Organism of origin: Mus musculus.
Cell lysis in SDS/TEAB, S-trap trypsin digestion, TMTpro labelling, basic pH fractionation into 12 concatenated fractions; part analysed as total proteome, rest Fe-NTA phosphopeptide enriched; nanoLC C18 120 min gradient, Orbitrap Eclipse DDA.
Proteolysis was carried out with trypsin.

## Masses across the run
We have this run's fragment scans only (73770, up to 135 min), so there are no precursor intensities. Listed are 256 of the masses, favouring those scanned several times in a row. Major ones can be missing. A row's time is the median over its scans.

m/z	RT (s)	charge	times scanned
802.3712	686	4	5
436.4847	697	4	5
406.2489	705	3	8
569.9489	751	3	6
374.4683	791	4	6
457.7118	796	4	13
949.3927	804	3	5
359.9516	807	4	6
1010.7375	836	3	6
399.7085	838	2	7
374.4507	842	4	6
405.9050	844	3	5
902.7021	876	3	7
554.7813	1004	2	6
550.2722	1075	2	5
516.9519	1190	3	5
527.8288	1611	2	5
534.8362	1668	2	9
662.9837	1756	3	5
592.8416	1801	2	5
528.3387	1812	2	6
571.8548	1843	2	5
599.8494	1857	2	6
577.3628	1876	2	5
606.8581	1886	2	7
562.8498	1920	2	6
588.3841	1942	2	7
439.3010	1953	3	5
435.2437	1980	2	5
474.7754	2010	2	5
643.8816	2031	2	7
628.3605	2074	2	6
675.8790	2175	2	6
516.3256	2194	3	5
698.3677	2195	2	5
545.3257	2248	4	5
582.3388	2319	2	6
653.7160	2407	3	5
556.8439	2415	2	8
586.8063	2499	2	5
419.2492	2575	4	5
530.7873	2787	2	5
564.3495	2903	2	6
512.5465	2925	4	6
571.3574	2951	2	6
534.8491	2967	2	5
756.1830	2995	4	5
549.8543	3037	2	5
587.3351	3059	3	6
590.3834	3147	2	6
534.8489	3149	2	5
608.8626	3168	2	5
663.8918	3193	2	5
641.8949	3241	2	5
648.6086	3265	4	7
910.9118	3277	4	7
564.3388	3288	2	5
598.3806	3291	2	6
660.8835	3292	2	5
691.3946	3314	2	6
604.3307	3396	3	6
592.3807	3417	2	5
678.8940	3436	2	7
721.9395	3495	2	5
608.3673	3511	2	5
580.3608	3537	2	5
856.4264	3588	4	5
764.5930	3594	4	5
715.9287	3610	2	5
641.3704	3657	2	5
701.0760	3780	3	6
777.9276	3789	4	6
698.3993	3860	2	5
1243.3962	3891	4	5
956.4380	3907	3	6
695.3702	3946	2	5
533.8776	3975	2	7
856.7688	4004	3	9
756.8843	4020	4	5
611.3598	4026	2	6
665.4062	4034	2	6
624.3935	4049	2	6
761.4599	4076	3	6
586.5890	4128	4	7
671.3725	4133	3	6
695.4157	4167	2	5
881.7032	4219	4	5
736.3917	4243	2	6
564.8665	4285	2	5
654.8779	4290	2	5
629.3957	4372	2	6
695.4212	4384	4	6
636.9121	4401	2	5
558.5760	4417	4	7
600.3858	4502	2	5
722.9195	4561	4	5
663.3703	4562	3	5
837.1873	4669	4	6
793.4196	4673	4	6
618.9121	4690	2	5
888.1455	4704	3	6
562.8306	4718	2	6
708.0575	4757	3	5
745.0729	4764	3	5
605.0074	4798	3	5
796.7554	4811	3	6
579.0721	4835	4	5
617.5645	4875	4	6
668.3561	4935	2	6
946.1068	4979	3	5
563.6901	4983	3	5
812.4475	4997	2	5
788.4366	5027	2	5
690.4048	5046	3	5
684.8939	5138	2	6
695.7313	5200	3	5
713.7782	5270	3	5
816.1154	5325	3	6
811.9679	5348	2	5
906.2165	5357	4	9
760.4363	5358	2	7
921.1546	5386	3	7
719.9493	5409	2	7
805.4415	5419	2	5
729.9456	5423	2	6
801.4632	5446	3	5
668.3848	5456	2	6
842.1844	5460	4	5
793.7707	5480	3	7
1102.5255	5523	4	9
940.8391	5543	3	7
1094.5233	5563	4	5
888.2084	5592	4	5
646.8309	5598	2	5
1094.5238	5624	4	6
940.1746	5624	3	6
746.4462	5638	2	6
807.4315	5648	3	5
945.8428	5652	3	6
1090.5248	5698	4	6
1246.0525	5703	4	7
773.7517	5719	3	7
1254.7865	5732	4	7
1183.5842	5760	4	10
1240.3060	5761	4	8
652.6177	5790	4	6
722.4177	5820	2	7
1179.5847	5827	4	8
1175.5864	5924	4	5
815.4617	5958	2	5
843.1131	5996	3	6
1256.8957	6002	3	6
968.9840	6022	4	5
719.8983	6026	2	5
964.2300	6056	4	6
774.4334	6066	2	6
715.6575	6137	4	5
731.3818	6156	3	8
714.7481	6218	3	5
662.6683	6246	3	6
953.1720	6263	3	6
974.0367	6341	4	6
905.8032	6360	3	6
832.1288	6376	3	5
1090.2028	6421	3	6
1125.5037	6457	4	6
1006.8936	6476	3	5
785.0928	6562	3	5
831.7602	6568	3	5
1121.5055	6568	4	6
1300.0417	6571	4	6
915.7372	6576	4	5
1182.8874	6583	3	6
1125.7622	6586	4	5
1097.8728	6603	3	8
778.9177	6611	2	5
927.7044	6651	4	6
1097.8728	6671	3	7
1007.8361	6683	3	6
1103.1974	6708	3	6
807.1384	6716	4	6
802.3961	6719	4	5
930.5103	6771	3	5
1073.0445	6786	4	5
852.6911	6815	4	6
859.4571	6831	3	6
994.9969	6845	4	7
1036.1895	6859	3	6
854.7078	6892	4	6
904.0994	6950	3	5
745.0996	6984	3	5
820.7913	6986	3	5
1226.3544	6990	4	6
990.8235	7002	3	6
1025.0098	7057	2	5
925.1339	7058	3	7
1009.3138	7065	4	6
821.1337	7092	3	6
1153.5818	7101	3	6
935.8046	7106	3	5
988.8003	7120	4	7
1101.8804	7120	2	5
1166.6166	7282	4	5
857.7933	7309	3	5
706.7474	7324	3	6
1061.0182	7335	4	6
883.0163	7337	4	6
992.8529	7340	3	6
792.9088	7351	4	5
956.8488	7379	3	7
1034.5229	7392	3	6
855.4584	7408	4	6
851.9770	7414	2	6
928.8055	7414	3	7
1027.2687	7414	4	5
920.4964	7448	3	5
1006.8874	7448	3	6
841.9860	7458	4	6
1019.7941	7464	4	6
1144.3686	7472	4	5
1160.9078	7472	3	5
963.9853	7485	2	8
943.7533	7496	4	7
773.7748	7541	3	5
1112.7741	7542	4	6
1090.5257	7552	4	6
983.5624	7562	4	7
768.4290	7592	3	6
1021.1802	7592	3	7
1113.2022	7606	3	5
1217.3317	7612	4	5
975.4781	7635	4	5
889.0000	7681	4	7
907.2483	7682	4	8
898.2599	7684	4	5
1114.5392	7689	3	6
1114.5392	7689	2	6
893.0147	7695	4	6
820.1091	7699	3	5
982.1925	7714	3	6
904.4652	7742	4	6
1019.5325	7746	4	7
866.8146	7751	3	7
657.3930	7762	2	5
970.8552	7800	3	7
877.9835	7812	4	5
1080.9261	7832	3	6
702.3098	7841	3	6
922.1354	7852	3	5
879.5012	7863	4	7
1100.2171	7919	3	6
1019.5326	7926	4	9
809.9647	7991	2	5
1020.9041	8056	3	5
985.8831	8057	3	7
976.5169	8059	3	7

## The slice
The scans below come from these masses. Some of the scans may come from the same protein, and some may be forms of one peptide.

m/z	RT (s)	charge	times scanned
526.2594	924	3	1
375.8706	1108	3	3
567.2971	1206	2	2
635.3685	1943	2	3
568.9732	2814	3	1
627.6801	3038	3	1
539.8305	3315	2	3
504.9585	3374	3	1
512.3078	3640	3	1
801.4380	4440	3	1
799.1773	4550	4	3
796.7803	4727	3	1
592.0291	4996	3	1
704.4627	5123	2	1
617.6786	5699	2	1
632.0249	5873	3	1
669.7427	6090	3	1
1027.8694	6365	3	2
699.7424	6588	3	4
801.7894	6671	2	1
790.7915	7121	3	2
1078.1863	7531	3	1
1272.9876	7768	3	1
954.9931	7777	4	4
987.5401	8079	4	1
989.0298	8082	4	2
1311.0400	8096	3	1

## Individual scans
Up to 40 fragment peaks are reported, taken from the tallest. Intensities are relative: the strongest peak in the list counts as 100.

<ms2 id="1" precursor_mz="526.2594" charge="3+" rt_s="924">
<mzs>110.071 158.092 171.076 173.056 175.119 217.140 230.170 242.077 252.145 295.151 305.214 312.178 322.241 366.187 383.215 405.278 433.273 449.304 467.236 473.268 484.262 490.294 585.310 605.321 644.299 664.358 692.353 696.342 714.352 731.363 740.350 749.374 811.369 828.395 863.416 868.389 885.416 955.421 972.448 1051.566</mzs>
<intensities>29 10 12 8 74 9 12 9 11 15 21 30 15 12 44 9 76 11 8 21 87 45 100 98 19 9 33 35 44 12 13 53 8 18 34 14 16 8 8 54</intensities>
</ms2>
Fragment matches: {"y1 +R": 175.119, "y2 +H": 312.178, "y3 +A": 383.215, "y4 +T": 484.262, "y5 +T": 585.310, "y6 +E": 714.352, "y7 +N": 828.395, "y8 +G": 885.416, "y9 +S": 972.448, "b1 +(tmtpro)-Q": 433.273, "b2 +G": 490.294, "b3 +D": 605.321, "b4 +S": 692.353, "b5 +G": 749.374, "b6 +N": 863.416, "y1-NH3": 158.092, "y2-NH3": 295.151, "y3-NH3": 366.187, "y4-NH3": 467.236, "y6-H2O": 696.342, "y7-NH3": 811.369, "y8-NH3": 868.389, "y9-NH3": 955.421, "b2-NH3": 473.268, "b5-H2O": 731.363, "a1": 405.278, "a4": 664.358, "GD internal": 173.056, "imm H": 110.071, "intact tag": 305.214}
Peptide matches:
- (tmtpro)-QGDSGNETTAHR [firm, 99%]
Source protein: CKLF-like MARVEL transmembrane domain-containing protein 3 (Cmtm3, Q99LJ5)

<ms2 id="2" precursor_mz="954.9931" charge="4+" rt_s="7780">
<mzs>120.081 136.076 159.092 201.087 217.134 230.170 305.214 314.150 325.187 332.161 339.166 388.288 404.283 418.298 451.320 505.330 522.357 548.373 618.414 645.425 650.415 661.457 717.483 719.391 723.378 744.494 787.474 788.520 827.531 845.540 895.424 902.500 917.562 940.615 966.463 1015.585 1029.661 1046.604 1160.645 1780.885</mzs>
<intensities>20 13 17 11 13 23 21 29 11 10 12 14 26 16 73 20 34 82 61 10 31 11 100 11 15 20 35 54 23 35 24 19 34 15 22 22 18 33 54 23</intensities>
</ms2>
Fragment matches: {"y1 +K(tmtpro)": 451.320, "y2 +A": 522.357, "y4 +GA": 650.415, "y5 +H": 787.474, "y6 +D": 902.500, "y7 +L": 1015.585, "y13": 1780.885, "b1 +(tmtpro)-V": 404.283, "b2 +T": 505.330, "b3 +L": 618.414, "b4 +V": 717.483, "b5 +A": 788.520, "b6 +E": 917.562, "b7 +E": 1046.604, "b8 +N": 1160.645, "AE internal": 201.087, "PFS-H2O internal": 314.150, "PFS internal": 332.161, "imm F": 120.081, "intact tag": 305.214}
Peptide matches:
- (tmtpro)-VTLVAEENPFSMGMLLSEEC(cam)FILDHGAAK(tmtpro) [firm, 99%]
Source protein: Scinderin (Scin, Q60604)

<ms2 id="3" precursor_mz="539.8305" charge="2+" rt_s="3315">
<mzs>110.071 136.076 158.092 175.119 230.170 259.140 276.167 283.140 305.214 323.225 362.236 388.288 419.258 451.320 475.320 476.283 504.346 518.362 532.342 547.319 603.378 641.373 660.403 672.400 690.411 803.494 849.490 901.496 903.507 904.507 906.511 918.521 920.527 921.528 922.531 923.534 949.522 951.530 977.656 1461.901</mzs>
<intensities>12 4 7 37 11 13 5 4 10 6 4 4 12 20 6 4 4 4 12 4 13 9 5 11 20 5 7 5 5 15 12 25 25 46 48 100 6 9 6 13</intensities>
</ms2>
Fragment matches: {"y1 +R": 175.119, "y2 +T": 276.167, "y4 +SI": 476.283, "y5 +A": 547.319, "y6 +L": 660.403, "b1 +(tmtpro)-N": 419.258, "b2 +L": 532.342, "b3 +A": 603.378, "b4 +S": 690.411, "b5 +I": 803.494, "y1-NH3": 158.092, "y2-NH3": 259.140, "b4-H2O": 672.400, "a2": 504.346, "intact tag": 305.214}
Peptide matches:
- (tmtpro)-NLASITR [firm, 99%]
Source protein: Scinderin (Scin, Q60604)

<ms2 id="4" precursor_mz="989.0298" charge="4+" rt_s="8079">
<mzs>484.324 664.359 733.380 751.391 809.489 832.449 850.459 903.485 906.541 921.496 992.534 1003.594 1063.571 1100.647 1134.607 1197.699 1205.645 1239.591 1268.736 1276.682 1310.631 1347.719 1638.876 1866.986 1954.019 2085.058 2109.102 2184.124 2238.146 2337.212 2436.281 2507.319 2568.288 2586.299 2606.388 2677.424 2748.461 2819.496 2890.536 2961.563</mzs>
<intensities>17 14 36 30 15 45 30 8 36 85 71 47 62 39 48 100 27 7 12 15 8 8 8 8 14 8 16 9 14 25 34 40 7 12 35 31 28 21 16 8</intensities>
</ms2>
Fragment matches: {"y4": 484.324, "y7 +PVE": 809.489, "y8 +P": 906.541, "y9 +P": 1003.594, "y10 +P": 1100.647, "y11 +P": 1197.699, "y12 +A": 1268.736, "y21": 2238.146, "y22 +V": 2337.212, "y23 +V": 2436.281, "y24 +A": 2507.319, "y25 +V": 2606.388, "y26 +A": 2677.424, "y27 +A": 2748.461, "y28 +A": 2819.496, "y29 +A": 2890.536, "y30 +A": 2961.563, "b5": 664.359, "b6 +S": 751.391, "b7 +V": 850.459, "b8 +A": 921.496, "b9 +A": 992.534, "b10 +A": 1063.571, "b11 +A": 1134.607, "b12 +A": 1205.645, "b13 +A": 1276.682, "b14 +A": 1347.719, "b19": 1866.986, "b20 +S": 1954.019, "b21 +M": 2085.058, "b22 +V": 2184.124, "b26": 2586.299, "b6-H2O": 733.380, "b7-H2O": 832.449, "b8-H2O": 903.485, "b26-H2O": 2568.288}
Peptide matches:
- (tmtpro)-GSSGASVAAAAAAAVAVVESMVTATEVAPPPPPVEVPIR, carrying a sodium ion in place of a proton (+21.982 Da) at an undetermined site [good, 90%]
Source protein: Chromodomain-helicase-DNA-binding protein 4 (Chd4, Q6PDQ2)

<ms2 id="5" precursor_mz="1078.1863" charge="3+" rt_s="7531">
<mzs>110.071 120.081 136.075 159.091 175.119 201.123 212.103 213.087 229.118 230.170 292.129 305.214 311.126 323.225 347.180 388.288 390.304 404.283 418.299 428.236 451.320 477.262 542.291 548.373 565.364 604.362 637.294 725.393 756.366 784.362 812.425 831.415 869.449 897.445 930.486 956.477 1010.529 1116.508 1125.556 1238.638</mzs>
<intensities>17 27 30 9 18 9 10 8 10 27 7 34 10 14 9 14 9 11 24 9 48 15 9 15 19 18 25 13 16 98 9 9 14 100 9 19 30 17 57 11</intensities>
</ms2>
Fragment matches: {"y1 +K(tmtpro)": 451.320, "y2 +N": 565.364, "y3 +C(cam)": 725.393, "y4 +S": 812.425, "y6 +GS": 956.477, "y7 +C(cam)": 1116.508, "b2 +(tmtpro)-GD": 477.262, "b3 +C(cam)": 637.294, "b4 +F": 784.362, "b5 +I": 897.445, "b6 +I": 1010.529, "b7 +D": 1125.556, "b8 +L": 1238.638, "a4": 756.366, "a5": 869.449, "ID-CO internal": 201.123, "ID internal": 229.118, "YQ internal": 292.129, "imm F": 120.081, "imm Y": 136.075, "imm W": 159.091, "intact tag": 305.214}
Peptide matches:
- (tmtpro)-GDC(cam)FIIDLGTEIYQWC(cam)GSSC(cam)NK(tmtpro) picked at isotope +1 [firm, 98%]
Source protein: Scinderin (Scin, Q60604)

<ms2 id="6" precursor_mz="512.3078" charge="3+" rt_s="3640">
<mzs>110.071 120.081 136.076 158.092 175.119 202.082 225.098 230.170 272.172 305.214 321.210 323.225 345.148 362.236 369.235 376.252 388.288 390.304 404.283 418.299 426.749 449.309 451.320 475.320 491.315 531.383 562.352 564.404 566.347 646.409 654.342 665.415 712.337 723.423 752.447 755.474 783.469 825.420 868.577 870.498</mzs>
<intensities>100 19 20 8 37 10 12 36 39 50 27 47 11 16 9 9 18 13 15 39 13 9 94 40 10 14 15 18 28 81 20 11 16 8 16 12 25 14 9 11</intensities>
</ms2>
Fragment matches: {"y1 +K(tmtpro)": 451.320, "y2 +D": 566.347, "y3 +V": 665.415, "y4 +S": 752.447, "b1 +(tmtpro)-I": 418.299, "b2 +L": 531.383, "b3 +N(deam)": 646.409, "b4 +H": 783.469, "b5 +S": 870.498, "b5-H2O(2+)": 426.749, "a1": 390.304, "a4": 755.474, "HS internal": 225.098, "imm H": 110.071, "intact tag": 305.214}
Peptide matches:
- (tmtpro)-ILN(deam)HSVDK(tmtpro) [firm, 99%]
Source protein: Chromodomain-helicase-DNA-binding protein 4 (Chd4, Q6PDQ2)

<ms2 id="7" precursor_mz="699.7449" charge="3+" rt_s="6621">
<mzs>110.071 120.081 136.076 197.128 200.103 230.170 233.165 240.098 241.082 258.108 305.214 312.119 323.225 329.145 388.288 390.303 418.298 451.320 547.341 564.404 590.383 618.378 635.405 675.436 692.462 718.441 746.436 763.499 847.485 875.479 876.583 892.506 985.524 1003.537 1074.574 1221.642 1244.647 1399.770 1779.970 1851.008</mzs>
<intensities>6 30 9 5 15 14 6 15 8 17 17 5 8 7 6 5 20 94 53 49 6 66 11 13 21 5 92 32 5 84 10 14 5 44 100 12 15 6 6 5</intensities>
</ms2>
Fragment matches: {"y1 +K(tmtpro)": 451.320, "y2 +L": 564.404, "y3 +Q": 692.462, "y4 +A": 763.499, "y5 +L": 876.583, "b1 +(tmtpro)-L": 418.298, "b2 +E": 547.341, "b3 +A": 618.378, "b4 +Q": 746.436, "b5 +E": 875.479, "b6 +Q": 1003.537, "b7 +A": 1074.574, "b8 +F": 1221.642, "y3-NH3": 675.436, "b6-H2O": 985.524, "a1": 390.303, "a3": 590.383, "a4": 718.441, "a5": 847.485, "AQ internal": 200.103, "QE-H2O internal": 240.098, "QE internal": 258.108, "EAQ internal": 329.145, "imm F": 120.081, "intact tag": 305.214}
Peptide matches:
- (tmtpro)-LEAQEQAFLAQLK(tmtpro) [firm, 99%]
Source protein: G patch domain-containing protein 4 (Gpatch4, Q3TFK5)

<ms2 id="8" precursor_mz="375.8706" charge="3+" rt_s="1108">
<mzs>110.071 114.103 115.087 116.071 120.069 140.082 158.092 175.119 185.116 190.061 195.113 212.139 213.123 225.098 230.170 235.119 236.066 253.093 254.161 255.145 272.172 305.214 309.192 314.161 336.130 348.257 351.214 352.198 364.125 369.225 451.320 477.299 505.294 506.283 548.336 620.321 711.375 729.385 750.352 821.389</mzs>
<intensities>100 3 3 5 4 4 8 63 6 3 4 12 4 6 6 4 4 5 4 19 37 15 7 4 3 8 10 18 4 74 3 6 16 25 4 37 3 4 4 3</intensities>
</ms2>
Fragment matches: {"y1 +R": 175.119, "y2 +P": 272.172, "y3 +P": 369.225, "y3(2+)": 185.116, "y4 +H": 506.283, "y6 +ED": 750.352, "b2 +(tmtpro)-AE": 505.294, "b3 +D": 620.321, "y1-NH3": 158.092, "y2-H2O": 254.161, "y2-NH3": 255.145, "y3-H2O": 351.214, "y3-NH3": 352.198, "a1": 348.257, "a2": 477.299, "PP internal": 195.113, "DH-CO internal": 225.098, "HP internal": 235.119, "DH internal": 253.093, "imm H": 110.071, "intact tag": 305.214}
Peptide matches:
- (tmtpro)-AEDHPPR [firm, 99%]
Source protein: Scinderin (Scin, Q60604)

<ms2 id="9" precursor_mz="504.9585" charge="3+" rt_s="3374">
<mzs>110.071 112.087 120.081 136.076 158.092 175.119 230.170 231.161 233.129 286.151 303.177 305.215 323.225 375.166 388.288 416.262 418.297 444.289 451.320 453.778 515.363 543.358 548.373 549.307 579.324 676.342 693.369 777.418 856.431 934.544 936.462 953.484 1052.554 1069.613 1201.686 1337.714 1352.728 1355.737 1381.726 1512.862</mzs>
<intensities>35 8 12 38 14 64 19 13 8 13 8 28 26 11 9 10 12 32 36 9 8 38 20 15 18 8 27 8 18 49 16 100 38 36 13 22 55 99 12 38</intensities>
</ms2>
Fragment matches: {"y1 +R": 175.119, "y2 +Q": 303.177, "y3 +L": 416.262, "y4 +Y": 579.324, "y5 +N": 693.369, "y6 +Y": 856.431, "y7 +P": 953.484, "y8 +V": 1052.554, "b1(2+) +(tmtpro)-R": 231.161, "b5": 934.544, "b6(2+) +Y": 549.307, "y1-NH3": 158.092, "y2-NH3": 286.151, "y5-NH3": 676.342, "y7-NH3": 936.462, "b2-NH3": 543.358, "p": 1512.862, "PYN internal": 375.166, "imm R-NH3": 112.087, "imm Y": 136.076, "intact tag": 305.215}
Peptide matches:
- (tmtpro)-RVPYNYLQR [firm, 99%]
Source protein: Prolyl 3-hydroxylase 2 (P3h2, Q8CG71)

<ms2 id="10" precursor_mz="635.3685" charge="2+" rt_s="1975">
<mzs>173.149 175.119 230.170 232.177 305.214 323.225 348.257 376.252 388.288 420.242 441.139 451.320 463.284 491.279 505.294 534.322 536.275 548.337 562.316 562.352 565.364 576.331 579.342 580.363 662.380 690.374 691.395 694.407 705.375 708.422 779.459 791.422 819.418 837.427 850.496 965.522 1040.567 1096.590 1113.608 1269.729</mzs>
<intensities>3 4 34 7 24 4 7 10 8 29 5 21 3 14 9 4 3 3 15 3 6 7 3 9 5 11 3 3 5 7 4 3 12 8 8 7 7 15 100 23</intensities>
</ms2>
Fragment matches: {"y1 +K(tmtpro)": 451.320, "y4 +EAG": 708.422, "y5 +A": 779.459, "b1 +(tmtpro)-A": 376.252, "b2 +D": 491.279, "b3 +A": 562.316, "b6 +EAG": 819.418, "y3-NH3": 562.352, "y4-NH3": 691.395, "a1": 348.257, "a2": 463.284, "a3": 534.322, "a6": 791.422, "p": 1269.729, "intact tag": 305.214}
Peptide matches:
- (tmtpro)-ADAEAGK(tmtpro) [speculative, 30%]
Source protein: Apolipoprotein B receptor (Apobr, Q8VBT6), if the peptide is right

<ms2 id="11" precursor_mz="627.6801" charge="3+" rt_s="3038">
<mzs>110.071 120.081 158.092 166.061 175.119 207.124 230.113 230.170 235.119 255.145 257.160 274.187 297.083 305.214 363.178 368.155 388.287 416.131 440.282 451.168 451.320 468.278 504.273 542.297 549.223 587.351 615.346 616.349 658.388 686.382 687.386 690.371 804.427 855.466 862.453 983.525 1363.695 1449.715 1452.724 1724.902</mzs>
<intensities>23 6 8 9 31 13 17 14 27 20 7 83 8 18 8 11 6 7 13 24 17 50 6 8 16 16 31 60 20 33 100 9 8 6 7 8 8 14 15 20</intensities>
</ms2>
Fragment matches: {"y1 +R": 175.119, "y2 +V": 274.187, "y9": 855.466, "y11 +GA": 983.525, "y15": 1363.695, "b9(2+)": 542.297, "b13(2+)": 690.371, "b15(2+) +LD": 804.427, "y1-NH3": 158.092, "y2-NH3": 257.160, "intact tag": 305.214}
Peptide matches:
- (tmtpro)-GRPGPEGAGPAAGLDVR [good, 90%]
Source protein: Krueppel-like factor 16 (Klf16, P58334)

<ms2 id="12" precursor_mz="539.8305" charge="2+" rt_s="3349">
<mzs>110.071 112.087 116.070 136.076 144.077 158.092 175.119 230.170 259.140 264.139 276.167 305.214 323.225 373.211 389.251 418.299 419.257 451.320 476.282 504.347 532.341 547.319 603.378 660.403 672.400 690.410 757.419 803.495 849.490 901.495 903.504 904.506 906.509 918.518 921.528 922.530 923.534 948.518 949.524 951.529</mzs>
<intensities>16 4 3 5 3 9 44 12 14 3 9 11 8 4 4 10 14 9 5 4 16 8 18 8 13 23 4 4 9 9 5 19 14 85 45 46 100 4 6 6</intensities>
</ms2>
The same precursor as scan 3. The peaks in common include that scan's b3, b4, b5, y1, y2, y4, y5 and y6.
Fragment matches: {"y1 +R": 175.119, "y2 +T": 276.167, "y3 +I": 389.251, "y4 +S": 476.282, "y5 +A": 547.319, "y6 +L": 660.403, "b1 +(tmtpro)-N": 419.257, "b2 +L": 532.341, "b3 +A": 603.378, "b4 +S": 690.410, "b5 +I": 803.495, "y1-NH3": 158.092, "y2-NH3": 259.140, "b4-H2O": 672.400, "a2": 504.347, "ASIT internal": 373.211, "imm R-NH3": 112.087, "intact tag": 305.214}
Peptide matches:
- (tmtpro)-NLASITR [firm, 99%]
Source protein: Scinderin (Scin, Q60604)

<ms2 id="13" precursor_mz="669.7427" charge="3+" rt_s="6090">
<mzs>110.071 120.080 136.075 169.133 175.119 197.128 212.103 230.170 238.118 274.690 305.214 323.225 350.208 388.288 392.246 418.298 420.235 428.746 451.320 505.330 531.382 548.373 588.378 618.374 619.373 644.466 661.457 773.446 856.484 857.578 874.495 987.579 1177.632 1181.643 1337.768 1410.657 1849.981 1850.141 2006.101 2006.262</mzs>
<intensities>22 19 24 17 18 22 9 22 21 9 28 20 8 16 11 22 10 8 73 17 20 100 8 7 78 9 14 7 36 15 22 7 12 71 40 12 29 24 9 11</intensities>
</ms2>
Fragment matches: {"y1 +K(tmtpro)": 451.320, "y2 +P": 548.373, "y2(2+)": 274.690, "y3 +L": 661.457, "y5 +PV": 857.578, "b1 +(tmtpro)-S": 392.246, "b2 +L": 505.330, "b3 +N": 619.373, "b5 +PG": 773.446, "b6 +T": 874.495, "b7 +I": 987.579, "b6-H2O": 856.484, "PV-CO internal": 169.133, "PV internal": 197.128, "NP internal": 212.103, "imm Y": 136.075, "intact tag": 305.214}
Peptide matches:
- (tmtpro)-SLNPGTIYPVLPK(tmtpro) [firm, 99%]
Source protein: Sodium-dependent multivitamin transporter (Slc5a6, Q5U4D8)

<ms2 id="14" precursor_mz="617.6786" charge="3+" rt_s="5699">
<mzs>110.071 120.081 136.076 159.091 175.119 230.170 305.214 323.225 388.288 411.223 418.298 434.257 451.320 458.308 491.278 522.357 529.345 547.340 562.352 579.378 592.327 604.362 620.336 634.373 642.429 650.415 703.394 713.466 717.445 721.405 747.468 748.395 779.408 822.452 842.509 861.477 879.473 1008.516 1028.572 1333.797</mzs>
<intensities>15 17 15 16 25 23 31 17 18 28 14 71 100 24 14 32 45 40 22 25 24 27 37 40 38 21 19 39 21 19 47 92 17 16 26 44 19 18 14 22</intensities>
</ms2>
Fragment matches: {"y1 +R": 175.119, "y4 +LAV": 458.308, "y5 +A": 529.345, "y6 +L": 642.429, "y7 +A": 713.466, "y8 +E": 842.509, "y10 +GE": 1028.572, "b1 +(tmtpro)-E": 434.257, "b2 +I": 547.340, "b3 +S": 634.373, "b4 +S": 721.405, "b5 +T": 822.452, "b6 +G": 879.473, "b7 +E": 1008.516, "b4-H2O": 703.394, "intact tag": 305.214}
Peptide matches:
- (tmtpro)-EISSTGEEALALAVR picked at isotope +1 [firm, 99%]
Source protein: Nucleolar protein 6 (Nol6, Q8R5K4)

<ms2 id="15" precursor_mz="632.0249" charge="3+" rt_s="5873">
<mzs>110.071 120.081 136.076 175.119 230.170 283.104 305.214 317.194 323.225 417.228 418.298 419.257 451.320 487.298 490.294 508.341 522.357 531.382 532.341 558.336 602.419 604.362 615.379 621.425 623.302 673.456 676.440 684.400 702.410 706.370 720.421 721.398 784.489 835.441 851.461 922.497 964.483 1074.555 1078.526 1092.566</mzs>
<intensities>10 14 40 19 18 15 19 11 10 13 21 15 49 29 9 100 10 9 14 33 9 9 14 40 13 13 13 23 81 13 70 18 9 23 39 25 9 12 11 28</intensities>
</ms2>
Fragment matches: {"y1 +K(tmtpro)": 451.320, "y2 +G": 508.341, "y3 +L": 621.425, "y4 +Y": 784.489, "b1 +(tmtpro)-N": 419.257, "b2 +L": 532.341, "b4 +TS": 720.421, "b5 +M": 851.461, "b6 +A": 922.497, "b3-H2O": 615.379, "b4-H2O": 702.410, "b8-H2O": 1092.566, "imm Y": 136.076, "intact tag": 305.214}
Peptide matches:
- (tmtpro)-NLTSMATSYLGK(tmtpro) [firm, 99%]
Source protein: Golgi apparatus membrane protein TVP23 homolog B (Tvp23b, Q9D8T4)

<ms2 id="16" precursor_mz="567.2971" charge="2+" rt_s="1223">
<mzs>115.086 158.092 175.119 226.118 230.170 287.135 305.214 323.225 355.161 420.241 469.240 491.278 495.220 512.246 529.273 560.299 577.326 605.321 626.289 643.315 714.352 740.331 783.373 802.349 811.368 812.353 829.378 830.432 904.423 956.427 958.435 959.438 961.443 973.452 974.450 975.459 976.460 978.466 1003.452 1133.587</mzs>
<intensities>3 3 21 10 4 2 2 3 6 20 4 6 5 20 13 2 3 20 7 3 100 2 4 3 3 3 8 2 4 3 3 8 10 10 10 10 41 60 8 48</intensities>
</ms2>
Fragment matches: {"y1 +R": 175.119, "y4 +PQE": 529.273, "y5 +N": 643.315, "y6 +A": 714.352, "b1 +(tmtpro)-N(deam)": 420.241, "b2 +A": 491.278, "b3 +N": 605.321, "b5 +PQ": 830.432, "y1-NH3": 158.092, "y2-NH3": 287.135, "y4-NH3": 512.246, "y5-NH3": 626.289, "a3": 577.326, "p": 1133.587, "PQ internal": 226.118, "PQE internal": 355.161, "intact tag": 305.214}
Peptide matches:
- (tmtpro)-N(deam)ANPQER [firm, 99%]
Source protein: Scinderin (Scin, Q60604)

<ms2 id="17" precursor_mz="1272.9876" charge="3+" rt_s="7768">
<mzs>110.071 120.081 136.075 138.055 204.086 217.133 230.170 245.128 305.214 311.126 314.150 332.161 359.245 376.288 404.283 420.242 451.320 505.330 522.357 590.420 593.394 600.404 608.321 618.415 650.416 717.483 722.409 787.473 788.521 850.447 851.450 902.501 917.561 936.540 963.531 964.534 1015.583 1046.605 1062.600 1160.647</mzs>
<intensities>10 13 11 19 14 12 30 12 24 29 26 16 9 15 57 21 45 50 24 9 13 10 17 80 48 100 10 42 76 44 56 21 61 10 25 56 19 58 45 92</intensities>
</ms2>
Same neutral mass as scan 2, at another charge and at about the same time. Shared peaks include that scan's b7, b8, y1, y2, y4, y5, y6 and y7.
Fragment matches: {"y1 +K(tmtpro)": 451.320, "y2 +A": 522.357, "y3 +A": 593.394, "y4 +G": 650.416, "y5 +H": 787.473, "y6 +D": 902.501, "y7 +L": 1015.583, "b1 +(tmtpro)-V": 404.283, "b2 +T": 505.330, "b3 +L": 618.415, "b4 +V": 717.483, "b5 +A": 788.521, "b6 +E": 917.561, "b7 +E": 1046.605, "b8 +N": 1160.647, "b3-H2O": 600.404, "a1": 376.288, "a3": 590.420, "PF-CO internal": 217.133, "PF internal": 245.128, "PFS-H2O internal": 314.150, "PFS internal": 332.161, "imm H": 110.071, "imm F": 120.081, "intact tag": 305.214}
Peptide matches:
- (tmtpro)-VTLVAEENPFSMGMLLSEEC(cam)FILDHGAAK(tmtpro) [firm, 99%]
Source protein: Scinderin (Scin, Q60604)

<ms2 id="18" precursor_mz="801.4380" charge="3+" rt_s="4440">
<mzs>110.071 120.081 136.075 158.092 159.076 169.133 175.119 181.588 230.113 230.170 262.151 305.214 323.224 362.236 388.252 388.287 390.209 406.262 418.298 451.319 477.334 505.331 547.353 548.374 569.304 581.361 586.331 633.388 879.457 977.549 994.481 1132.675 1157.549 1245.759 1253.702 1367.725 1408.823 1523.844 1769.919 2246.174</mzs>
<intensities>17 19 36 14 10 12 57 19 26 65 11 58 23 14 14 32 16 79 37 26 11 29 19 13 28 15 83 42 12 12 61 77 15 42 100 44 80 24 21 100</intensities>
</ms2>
Fragment matches: {"y1 +R": 175.119, "y2 +S": 262.151, "y3 +Q": 390.209, "y5 +PV": 586.331, "y8 +GGK(tmtpro)": 1132.675, "y9 +L": 1245.759, "y10 +Y": 1408.823, "y11 +D": 1523.844, "y13 +MD": 1769.919, "b1 +(tmtpro)-T": 406.262, "b2 +V": 505.331, "b3 +Q": 633.388, "b5 +MD": 879.457, "b6 +D": 994.481, "b7 +Y": 1157.549, "y1-NH3": 158.092, "y5-NH3": 569.304, "a2": 477.334, "GGK(tmtpro) internal": 547.353, "imm Y": 136.075, "intact tag": 305.214}
Peptide matches:
- (tmtpro)-TVQMDDYLGGK(tmtpro)PVQSR [firm, 99%]
Source protein: Scinderin (Scin, Q60604)

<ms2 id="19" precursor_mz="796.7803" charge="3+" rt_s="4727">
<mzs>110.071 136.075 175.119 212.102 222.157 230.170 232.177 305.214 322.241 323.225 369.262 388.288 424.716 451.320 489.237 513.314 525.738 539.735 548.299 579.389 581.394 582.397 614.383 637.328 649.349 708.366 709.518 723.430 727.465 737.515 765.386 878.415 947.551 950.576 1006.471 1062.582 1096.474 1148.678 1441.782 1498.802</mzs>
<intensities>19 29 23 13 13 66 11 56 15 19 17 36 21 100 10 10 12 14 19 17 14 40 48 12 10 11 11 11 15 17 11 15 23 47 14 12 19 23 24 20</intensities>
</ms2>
Fragment matches: {"y1 +K(tmtpro)": 451.320, "y2 +Y": 614.383, "y3 +L": 727.465, "y5 +GY": 947.551, "y6 +N(deam)": 1062.582, "b1 +(tmtpro)-K(tmtpro)": 737.515, "b1(2+)": 369.262, "b7": 1441.782, "b8 +G": 1498.802, "a1": 709.518, "imm Y": 136.075, "intact tag": 305.214}
Peptide matches:
- (tmtpro)-K(tmtpro)PSEEFN(deam)GYLYK(tmtpro) [firm, 99%]
Source protein: StAR-related lipid transfer protein 4 (Stard4, Q99JV5)

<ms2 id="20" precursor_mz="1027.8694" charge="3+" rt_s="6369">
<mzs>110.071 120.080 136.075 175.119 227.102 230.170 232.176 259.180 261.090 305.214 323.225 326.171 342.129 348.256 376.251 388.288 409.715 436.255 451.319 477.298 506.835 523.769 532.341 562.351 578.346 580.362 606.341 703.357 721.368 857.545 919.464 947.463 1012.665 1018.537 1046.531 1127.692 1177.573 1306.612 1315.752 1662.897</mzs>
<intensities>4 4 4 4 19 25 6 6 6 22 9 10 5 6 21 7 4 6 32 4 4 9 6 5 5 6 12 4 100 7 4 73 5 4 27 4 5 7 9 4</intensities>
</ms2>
Fragment matches: {"y1 +K(tmtpro)": 451.319, "y2 +E": 580.362, "y3 +K(tmtpro)": 1012.665, "y3(2+)": 506.835, "y4 +D": 1127.692, "y6 +GM": 1315.752, "y9 +AFE": 1662.897, "y12(2+) +MEL": 1018.537, "b1 +(tmtpro)-A": 376.251, "b2 +T": 477.298, "b3 +E": 606.341, "b4 +D": 721.368, "b6 +PE": 947.463, "b7 +V": 1046.531, "b8 +M": 1177.573, "b9 +E": 1306.612, "y2-H2O": 562.351, "b4-H2O": 703.357, "a1": 348.256, "a3": 578.346, "a6": 919.464, "PE internal": 227.102, "ME internal": 261.090, "PEV internal": 326.171, "EDP internal": 342.129, "imm F": 120.080, "intact tag": 305.214}
Peptide matches:
- (tmtpro)-ATEDPEVMELAFEGMDK(tmtpro)EK(tmtpro) [firm, 99%]
Source protein: Nucleolar protein 6 (Nol6, Q8R5K4)

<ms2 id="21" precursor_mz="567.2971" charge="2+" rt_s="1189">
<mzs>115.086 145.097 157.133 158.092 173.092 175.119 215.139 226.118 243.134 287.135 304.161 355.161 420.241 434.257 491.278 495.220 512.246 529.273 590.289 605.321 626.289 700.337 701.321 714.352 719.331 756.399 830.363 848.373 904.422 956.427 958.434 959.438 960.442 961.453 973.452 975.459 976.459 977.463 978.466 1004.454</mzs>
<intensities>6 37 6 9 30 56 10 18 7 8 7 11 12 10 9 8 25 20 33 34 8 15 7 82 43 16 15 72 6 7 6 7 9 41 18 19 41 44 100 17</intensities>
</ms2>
The same precursor as scan 16. The peaks in common include that scan's b1, b2, b3, y1, y4 and y6.
Fragment matches: {"y1 +R": 175.119, "y2 +E": 304.161, "y4 +PQ": 529.273, "y6 +AN": 714.352, "b1 +(tmtpro)-N(deam)": 420.241, "b2 +A": 491.278, "b3 +N": 605.321, "y1-NH3": 158.092, "y2-NH3": 287.135, "y4-NH3": 512.246, "y5-NH3": 626.289, "PQE internal": 355.161}
Peptide matches:
- (tmtpro)-N(deam)ANPQER [firm, 99%]
Source protein: Scinderin (Scin, Q60604)

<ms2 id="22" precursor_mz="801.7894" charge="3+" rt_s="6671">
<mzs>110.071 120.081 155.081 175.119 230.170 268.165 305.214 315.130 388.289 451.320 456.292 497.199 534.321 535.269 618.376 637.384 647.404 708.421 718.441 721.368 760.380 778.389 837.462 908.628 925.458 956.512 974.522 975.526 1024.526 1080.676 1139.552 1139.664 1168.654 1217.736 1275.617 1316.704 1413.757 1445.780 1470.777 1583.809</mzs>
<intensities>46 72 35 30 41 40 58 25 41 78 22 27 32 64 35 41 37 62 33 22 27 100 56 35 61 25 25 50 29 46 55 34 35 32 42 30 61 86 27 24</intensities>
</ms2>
Fragment matches: {"y1 +R": 175.119, "y12": 1316.704, "y13 +P": 1413.757, "y14 +G": 1470.777, "b3 +(tmtpro)-ASA": 534.321, "b4 +L": 647.404, "b5 +A": 718.441, "intact tag": 305.214}
Peptide matches:
- (tmtpro)-ASALATIGPPTELITSEVTAR picked at isotope +1 [good, 85%]
Source protein: Collagen alpha-1(XIV) chain (Col14a1, Q80X19)

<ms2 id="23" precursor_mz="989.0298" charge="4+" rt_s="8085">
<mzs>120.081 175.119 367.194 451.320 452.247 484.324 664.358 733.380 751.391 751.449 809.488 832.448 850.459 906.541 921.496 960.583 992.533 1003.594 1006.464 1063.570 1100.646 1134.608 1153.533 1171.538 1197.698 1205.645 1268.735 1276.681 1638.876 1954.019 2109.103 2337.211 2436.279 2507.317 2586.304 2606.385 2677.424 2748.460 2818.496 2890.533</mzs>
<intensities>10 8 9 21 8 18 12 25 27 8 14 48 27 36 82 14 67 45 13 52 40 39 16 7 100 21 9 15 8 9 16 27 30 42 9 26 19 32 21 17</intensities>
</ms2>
The same precursor as scan 4 and at about the same time. Shared peaks include that scan's y12, y22, y23, y24, y25, y26, y27 and y29.
Fragment matches: {"y1 +R": 175.119, "y4 +VPI": 484.324, "y7 +PVE": 809.488, "y8 +P": 906.541, "y9 +P": 1003.594, "y10 +P": 1100.646, "y11 +P": 1197.698, "y12 +A": 1268.735, "y22": 2337.211, "y23 +V": 2436.279, "y24 +A": 2507.317, "y25 +V": 2606.385, "y26 +A": 2677.424, "y27 +A": 2748.460, "y29 +AA": 2890.533, "b5": 664.358, "b6 +S": 751.391, "b7 +V": 850.459, "b8 +A": 921.496, "b9 +A": 992.533, "b10 +A": 1063.570, "b11 +A": 1134.608, "b12 +A": 1205.645, "b13 +A": 1276.681, "b20": 1954.019, "b26": 2586.304, "b6-H2O": 733.380, "b7-H2O": 832.448}
Peptide matches:
- (tmtpro)-GSSGASVAAAAAAAVAVVESMVTATEVAPPPPPVEVPIR plus a sodium ion in place of a proton (+21.982 Da), site not determined [good, 90%]
Source protein: Chromodomain-helicase-DNA-binding protein 4 (Chd4, Q6PDQ2)

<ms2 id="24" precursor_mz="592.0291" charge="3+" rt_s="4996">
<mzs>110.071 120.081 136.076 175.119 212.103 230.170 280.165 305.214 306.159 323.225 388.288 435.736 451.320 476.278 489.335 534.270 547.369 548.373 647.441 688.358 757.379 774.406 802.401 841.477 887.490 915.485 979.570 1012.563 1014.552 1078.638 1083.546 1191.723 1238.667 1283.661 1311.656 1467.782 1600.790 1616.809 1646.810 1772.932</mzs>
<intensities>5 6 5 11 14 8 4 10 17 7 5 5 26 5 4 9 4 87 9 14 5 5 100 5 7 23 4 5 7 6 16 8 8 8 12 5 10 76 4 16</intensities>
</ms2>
Fragment matches: {"y1 +K(tmtpro)": 451.320, "y2 +P": 548.373, "y3 +V": 647.441, "b2 +(tmtpro)-GN": 476.278, "b4 +DP": 688.358, "b5 +N": 802.401, "b6 +I": 915.485, "b7 +V": 1014.552, "a5": 774.406, "a6": 887.490, "PN internal": 212.103, "intact tag": 305.214}
Peptide matches:
- (tmtpro)-GNDPNIVIVPK(tmtpro) [firm, 99%]
Source protein: Protein PRRC2B (Prrc2b, Q7TPM1)

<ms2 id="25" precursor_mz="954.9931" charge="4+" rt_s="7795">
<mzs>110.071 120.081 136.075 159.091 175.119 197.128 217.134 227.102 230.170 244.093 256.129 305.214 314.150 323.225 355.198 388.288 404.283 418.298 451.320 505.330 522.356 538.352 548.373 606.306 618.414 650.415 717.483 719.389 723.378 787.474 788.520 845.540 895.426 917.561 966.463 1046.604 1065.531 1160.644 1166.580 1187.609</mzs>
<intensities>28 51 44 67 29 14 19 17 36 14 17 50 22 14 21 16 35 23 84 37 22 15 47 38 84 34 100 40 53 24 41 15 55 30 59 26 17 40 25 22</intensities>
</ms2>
Same precursor as scan 2 and at about the same time. Shared peaks include scan 2's b5, b6, b7, b8, y1, y2, y4 and y5.
Fragment matches: {"y1 +K(tmtpro)": 451.320, "y2 +A": 522.356, "y4 +GA": 650.415, "y5 +H": 787.474, "b1 +(tmtpro)-V": 404.283, "b2 +T": 505.330, "b3 +L": 618.414, "b4 +V": 717.483, "b5 +A": 788.520, "b6 +E": 917.561, "b7 +E": 1046.604, "b8 +N": 1160.644, "EN internal": 244.093, "imm H": 110.071, "imm F": 120.081, "intact tag": 305.214}
Peptide matches:
- (tmtpro)-VTLVAEENPFSMGMLLSEEC(cam)FILDHGAAK(tmtpro) [good, 90%]
Source protein: Scinderin (Scin, Q60604)

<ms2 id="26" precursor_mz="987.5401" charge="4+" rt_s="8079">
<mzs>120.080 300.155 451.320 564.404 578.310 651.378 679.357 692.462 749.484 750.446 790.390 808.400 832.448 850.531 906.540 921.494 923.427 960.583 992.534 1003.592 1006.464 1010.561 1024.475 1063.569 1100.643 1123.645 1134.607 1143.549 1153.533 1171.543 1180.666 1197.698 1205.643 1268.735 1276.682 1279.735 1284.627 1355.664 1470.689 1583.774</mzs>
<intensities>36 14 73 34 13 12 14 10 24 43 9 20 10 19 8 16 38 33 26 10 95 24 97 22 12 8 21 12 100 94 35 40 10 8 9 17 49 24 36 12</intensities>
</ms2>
Against scan 4, this peptide measures about 5.96 Da lighter. The peaks in common include scan 4's b11, b12, b13, y8, y9, y10, y11 and y12.
Fragment matches: {"y8": 906.540, "y9 +P": 1003.592, "y10 +P": 1100.643, "y11 +P": 1197.698, "y12 +A": 1268.735, "b8": 921.494, "b9 +A": 992.534, "b10 +A": 1063.569, "b11 +A": 1134.607, "b12 +A": 1205.643, "b13 +A": 1276.682, "y11-NH3": 1180.666, "b7-H2O": 832.448}
Peptide matches:
- (tmtpro)-GSSGASVAAAAAAAVAVVESM(ox)VTATEVAPPPPPVEVPIR [good, 90%]
Source protein: Chromodomain-helicase-DNA-binding protein 4 (Chd4, Q6PDQ2)

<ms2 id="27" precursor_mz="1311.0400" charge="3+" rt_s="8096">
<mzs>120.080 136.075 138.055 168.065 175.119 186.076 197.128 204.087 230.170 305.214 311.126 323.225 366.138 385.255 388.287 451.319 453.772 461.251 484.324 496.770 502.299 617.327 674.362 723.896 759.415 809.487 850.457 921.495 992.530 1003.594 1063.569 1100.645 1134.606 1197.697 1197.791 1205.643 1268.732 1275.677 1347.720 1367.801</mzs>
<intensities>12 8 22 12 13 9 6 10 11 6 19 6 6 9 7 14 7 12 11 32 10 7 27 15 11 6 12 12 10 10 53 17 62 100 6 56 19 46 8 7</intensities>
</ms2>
Against scan 26, the neutral mass is about 16.03 Da lighter. The peaks in common include scan 26's b9, b10, b11, b12, y9, y10, y11 and y12.
Fragment matches: {"y1 +R": 175.119, "y3 +PI": 385.255, "y4 +V": 484.324, "y7 +PVE": 809.487, "y8(2+) +P": 453.772, "y9 +P": 1003.594, "y9(2+)": 502.299, "y10 +P": 1100.645, "y11 +P": 1197.697, "y12 +A": 1268.732, "y13 +V": 1367.801, "b7": 850.457, "b8 +A": 921.495, "b9 +A": 992.530, "b10 +A": 1063.569, "b11 +A": 1134.606, "b12 +A": 1205.643, "b14 +AA": 1347.720, "PV internal": 197.128, "PPPPVE internal": 617.327, "intact tag": 305.214}
Peptide matches:
- (tmtpro)-GSSGASVAAAAAAAVAVVESMVTATEVAPPPPPVEVPIR [good, 90%]
Source protein: Chromodomain-helicase-DNA-binding protein 4 (Chd4, Q6PDQ2)

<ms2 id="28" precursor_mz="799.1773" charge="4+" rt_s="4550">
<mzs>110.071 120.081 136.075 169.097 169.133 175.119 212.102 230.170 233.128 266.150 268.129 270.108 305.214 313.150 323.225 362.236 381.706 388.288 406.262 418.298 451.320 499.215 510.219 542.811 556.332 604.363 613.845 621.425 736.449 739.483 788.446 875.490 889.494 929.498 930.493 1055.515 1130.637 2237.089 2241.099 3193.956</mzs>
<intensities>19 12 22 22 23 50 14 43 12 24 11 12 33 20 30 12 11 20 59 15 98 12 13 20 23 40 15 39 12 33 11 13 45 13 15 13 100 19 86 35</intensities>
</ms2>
Fragment matches: {"y1 +K(tmtpro)": 451.320, "y3 +GI": 621.425, "y4 +D": 736.449, "y8": 1130.637, "b1 +(tmtpro)-T": 406.262, "b3 +PT": 604.363, "b5 +PS": 788.446, "b6 +T": 889.494, "PA internal": 169.097, "PN internal": 212.102, "PAP internal": 266.150, "PGD internal": 270.108, "PNT internal": 313.150, "PGDTQ internal": 499.215, "PPAED internal": 510.219, "intact tag": 305.214}
Peptide matches:
- (tmtpro)-TPTPSTPGDTQPNTPAPVPPAEDGIK(tmtpro) [good, 90%]
Source protein: Chromodomain-helicase-DNA-binding protein 4 (Chd4, Q6PDQ2)

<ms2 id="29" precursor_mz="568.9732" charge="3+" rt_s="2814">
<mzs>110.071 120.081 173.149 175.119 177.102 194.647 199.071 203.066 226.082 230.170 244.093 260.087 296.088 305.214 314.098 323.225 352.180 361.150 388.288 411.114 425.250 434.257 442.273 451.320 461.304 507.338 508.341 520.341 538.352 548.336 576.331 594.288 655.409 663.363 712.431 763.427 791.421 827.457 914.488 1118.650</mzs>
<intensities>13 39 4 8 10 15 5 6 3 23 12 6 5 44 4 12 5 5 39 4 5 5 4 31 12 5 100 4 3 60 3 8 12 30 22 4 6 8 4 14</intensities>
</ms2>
Fragment matches: {"y1 +K(tmtpro)": 451.320, "y2 +G": 508.341, "y3 +F": 655.409, "y4 +G": 712.431, "y5 +D": 827.457, "y6 +S": 914.488, "b2 +DK(tmtpro)": 548.336, "b3 +D": 663.363, "b4 +Q": 791.421, "a2": 520.341, "a4": 763.427, "SD internal": 203.066, "DQ internal": 244.093, "SDG internal": 260.087, "imm F": 120.081, "intact tag": 305.214}
Peptide matches:
- DK(tmtpro)DQSDGFGK(tmtpro) [firm, 99%]
Source protein: Scinderin (Scin, Q60604)

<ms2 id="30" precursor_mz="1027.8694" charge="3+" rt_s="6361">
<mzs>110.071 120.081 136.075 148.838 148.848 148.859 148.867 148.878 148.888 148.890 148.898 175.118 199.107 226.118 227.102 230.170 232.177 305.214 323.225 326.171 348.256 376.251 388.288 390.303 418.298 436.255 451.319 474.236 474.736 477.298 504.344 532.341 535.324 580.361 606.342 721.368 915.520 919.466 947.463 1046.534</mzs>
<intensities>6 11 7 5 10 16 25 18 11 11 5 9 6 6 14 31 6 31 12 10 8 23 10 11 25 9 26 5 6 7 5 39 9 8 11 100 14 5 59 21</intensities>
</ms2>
Same precursor as scan 20 and at about the same time. The peaks in common include scan 20's b1, b2, b3, b4, b6, b7, y1 and y2.
Fragment matches: {"y1 +K(tmtpro)": 451.319, "y2 +E": 580.361, "b1 +(tmtpro)-A": 376.251, "b2 +T": 477.298, "b3 +E": 606.342, "b4 +D": 721.368, "b6 +PE": 947.463, "b7 +V": 1046.534, "a1": 348.256, "a6": 919.466, "PE-CO internal": 199.107, "PE internal": 227.102, "PEV internal": 326.171, "imm F": 120.081, "intact tag": 305.214}
Peptide matches:
- (tmtpro)-ATEDPEVMELAFEGMDK(tmtpro)EK(tmtpro) [good, 90%]
Source protein: Nucleolar protein 6 (Nol6, Q8R5K4)

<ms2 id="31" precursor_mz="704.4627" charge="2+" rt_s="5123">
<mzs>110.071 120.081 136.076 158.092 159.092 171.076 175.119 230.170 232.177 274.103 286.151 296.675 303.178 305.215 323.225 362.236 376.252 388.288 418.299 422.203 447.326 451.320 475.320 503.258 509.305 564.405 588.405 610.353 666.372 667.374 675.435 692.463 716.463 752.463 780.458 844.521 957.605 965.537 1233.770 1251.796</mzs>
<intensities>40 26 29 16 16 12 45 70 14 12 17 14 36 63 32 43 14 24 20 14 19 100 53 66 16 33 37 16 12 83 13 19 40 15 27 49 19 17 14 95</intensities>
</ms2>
Fragment matches: {"y1 +K(tmtpro)": 451.320, "y2 +I": 564.405, "y3 +Q": 692.463, "b1 +(tmtpro)-G": 362.236, "b2 +L": 475.320, "b3 +L": 588.405, "b4 +Q": 716.463, "b5 +Q": 844.521, "b6 +I": 957.605, "y3-NH3": 675.435, "a2": 447.326, "intact tag": 305.215}
Peptide matches:
- (tmtpro)-GLLQQIK(tmtpro) [firm, 99%]
Source protein: Alpha-1,3-mannosyl-glycoprotein 2-beta-N-acetylglucosaminyltransferase (Mgat1, P27808)

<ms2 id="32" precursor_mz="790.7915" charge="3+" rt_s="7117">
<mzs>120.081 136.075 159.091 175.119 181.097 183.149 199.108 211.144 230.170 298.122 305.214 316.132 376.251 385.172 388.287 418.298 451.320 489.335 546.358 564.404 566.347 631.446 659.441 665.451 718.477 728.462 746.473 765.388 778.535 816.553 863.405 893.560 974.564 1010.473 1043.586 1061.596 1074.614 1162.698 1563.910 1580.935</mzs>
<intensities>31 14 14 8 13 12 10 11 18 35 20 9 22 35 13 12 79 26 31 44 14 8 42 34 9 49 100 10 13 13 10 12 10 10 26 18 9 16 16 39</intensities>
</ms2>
Fragment matches: {"y1 +K(tmtpro)": 451.320, "y2 +L": 564.404, "y3 +T": 665.451, "y4 +L": 778.535, "y5 +D": 893.560, "y8 +PTA": 1162.698, "b1 +(tmtpro)-A": 376.251, "b2 +I": 489.335, "b3 +G": 546.358, "b4 +L": 659.441, "b5 +S": 746.473, "b7 +PM": 974.564, "b8 +S": 1061.596, "b5-H2O": 728.462, "b8-H2O": 1043.586, "a4": 631.446, "a5": 718.477, "PT-H2O internal": 181.097, "PT internal": 199.108, "SPM-H2O internal": 298.122, "SPM internal": 316.132, "PTAD internal": 385.172, "imm F": 120.081, "intact tag": 305.214}
Peptide matches:
- (tmtpro)-AIGLSPMSFPTADLTLK(tmtpro) [firm, 99%]
Source protein: Protein PRRC2B (Prrc2b, Q7TPM1)

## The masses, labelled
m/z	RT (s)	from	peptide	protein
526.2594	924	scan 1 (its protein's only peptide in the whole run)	(tmtpro)-QGDSGNETTAHR	Cmtm3 (rests on one peptide)
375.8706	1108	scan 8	(tmtpro)-AEDHPPR	Scin
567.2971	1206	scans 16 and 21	(tmtpro)-N(deam)ANPQER	Scin
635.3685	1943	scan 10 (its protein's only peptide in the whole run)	(tmtpro)-ADAEAGK(tmtpro) (only a guess)	Apobr, if the peptide is right (rests on one peptide)
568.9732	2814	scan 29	DK(tmtpro)DQSDGFGK(tmtpro)	Scin
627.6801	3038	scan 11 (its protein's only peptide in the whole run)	(tmtpro)-GRPGPEGAGPAAGLDVR	Klf16 (rests on one peptide)
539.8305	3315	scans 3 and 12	(tmtpro)-NLASITR	Scin
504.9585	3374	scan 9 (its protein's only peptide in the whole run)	(tmtpro)-RVPYNYLQR	P3h2 (rests on one peptide)
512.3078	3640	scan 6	(tmtpro)-ILN(deam)HSVDK(tmtpro)	Chd4
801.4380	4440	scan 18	(tmtpro)-TVQMDDYLGGK(tmtpro)PVQSR	Scin
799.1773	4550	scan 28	(tmtpro)-TPTPSTPGDTQPNTPAPVPPAEDGIK(tmtpro)	Chd4
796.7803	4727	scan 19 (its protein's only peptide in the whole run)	(tmtpro)-K(tmtpro)PSEEFN(deam)GYLYK(tmtpro)	Stard4 (rests on one peptide)
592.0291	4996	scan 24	(tmtpro)-GNDPNIVIVPK(tmtpro)	Prrc2b
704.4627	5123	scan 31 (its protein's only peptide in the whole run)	(tmtpro)-GLLQQIK(tmtpro)	Mgat1 (rests on one peptide)
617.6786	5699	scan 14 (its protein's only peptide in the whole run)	(tmtpro)-EISSTGEEALALAVR picked at isotope +1	Nol6 (rests on one peptide)
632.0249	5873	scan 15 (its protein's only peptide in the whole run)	(tmtpro)-NLTSMATSYLGK(tmtpro)	Tvp23b (rests on one peptide)
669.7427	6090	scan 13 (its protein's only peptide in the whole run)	(tmtpro)-SLNPGTIYPVLPK(tmtpro)	Slc5a6 (rests on one peptide)
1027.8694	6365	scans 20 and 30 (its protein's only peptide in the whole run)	(tmtpro)-ATEDPEVMELAFEGMDK(tmtpro)EK(tmtpro)	Nol6 (rests on one peptide)
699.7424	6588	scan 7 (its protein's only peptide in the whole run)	(tmtpro)-LEAQEQAFLAQLK(tmtpro)	Gpatch4 (rests on one peptide)
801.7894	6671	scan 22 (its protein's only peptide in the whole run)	(tmtpro)-ASALATIGPPTELITSEVTAR picked at isotope +1	Col14a1 (rests on one peptide)
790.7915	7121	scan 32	(tmtpro)-AIGLSPMSFPTADLTLK(tmtpro)	Prrc2b
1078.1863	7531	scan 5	(tmtpro)-GDC(cam)FIIDLGTEIYQWC(cam)GSSC(cam)NK(tmtpro) picked at isotope +1	Scin
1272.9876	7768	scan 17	(tmtpro)-VTLVAEENPFSMGMLLSEEC(cam)FILDHGAAK(tmtpro)	Scin
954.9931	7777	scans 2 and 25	(tmtpro)-VTLVAEENPFSMGMLLSEEC(cam)FILDHGAAK(tmtpro)	Scin
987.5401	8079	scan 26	(tmtpro)-GSSGASVAAAAAAAVAVVESM(ox)VTATEVAPPPPPVEVPIR	Chd4
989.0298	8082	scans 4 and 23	(tmtpro)-GSSGASVAAAAAAAVAVVESMVTATEVAPPPPPVEVPIR, carrying a sodium ion in place of a proton (+21.982 Da) at an undetermined site	Chd4
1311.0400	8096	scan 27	(tmtpro)-GSSGASVAAAAAAAVAVVESMVTATEVAPPPPPVEVPIR	Chd4

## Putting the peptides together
- Scans 2, 3, 5, 8, 12, 16, 17, 18, 21, 25 and 29: 7 peptides of Scinderin (Scin, Q60604). These scans cover residues 82-97, 163-184, 263-291, 300-306, 349-358, 518-524 and 609-615 of its 715 residues.
- Scans 4, 6, 23, 26, 27 and 28: 3 peptides of Chromodomain-helicase-DNA-binding protein 4 (Chd4, Q6PDQ2). These scans cover residues 213-251, 620-627 and 1533-1558 of its 1915 residues.
- Scans 14, 20 and 30: 2 peptides of Nucleolar protein 6 (Nol6, Q8R5K4). These scans cover residues 24-42 and 656-670 of its 1152 residues.
- Scans 24 and 32: 2 peptides of Protein PRRC2B (Prrc2b, Q7TPM1). These scans cover residues 72-82 and 1155-1171 of its 1486 residues.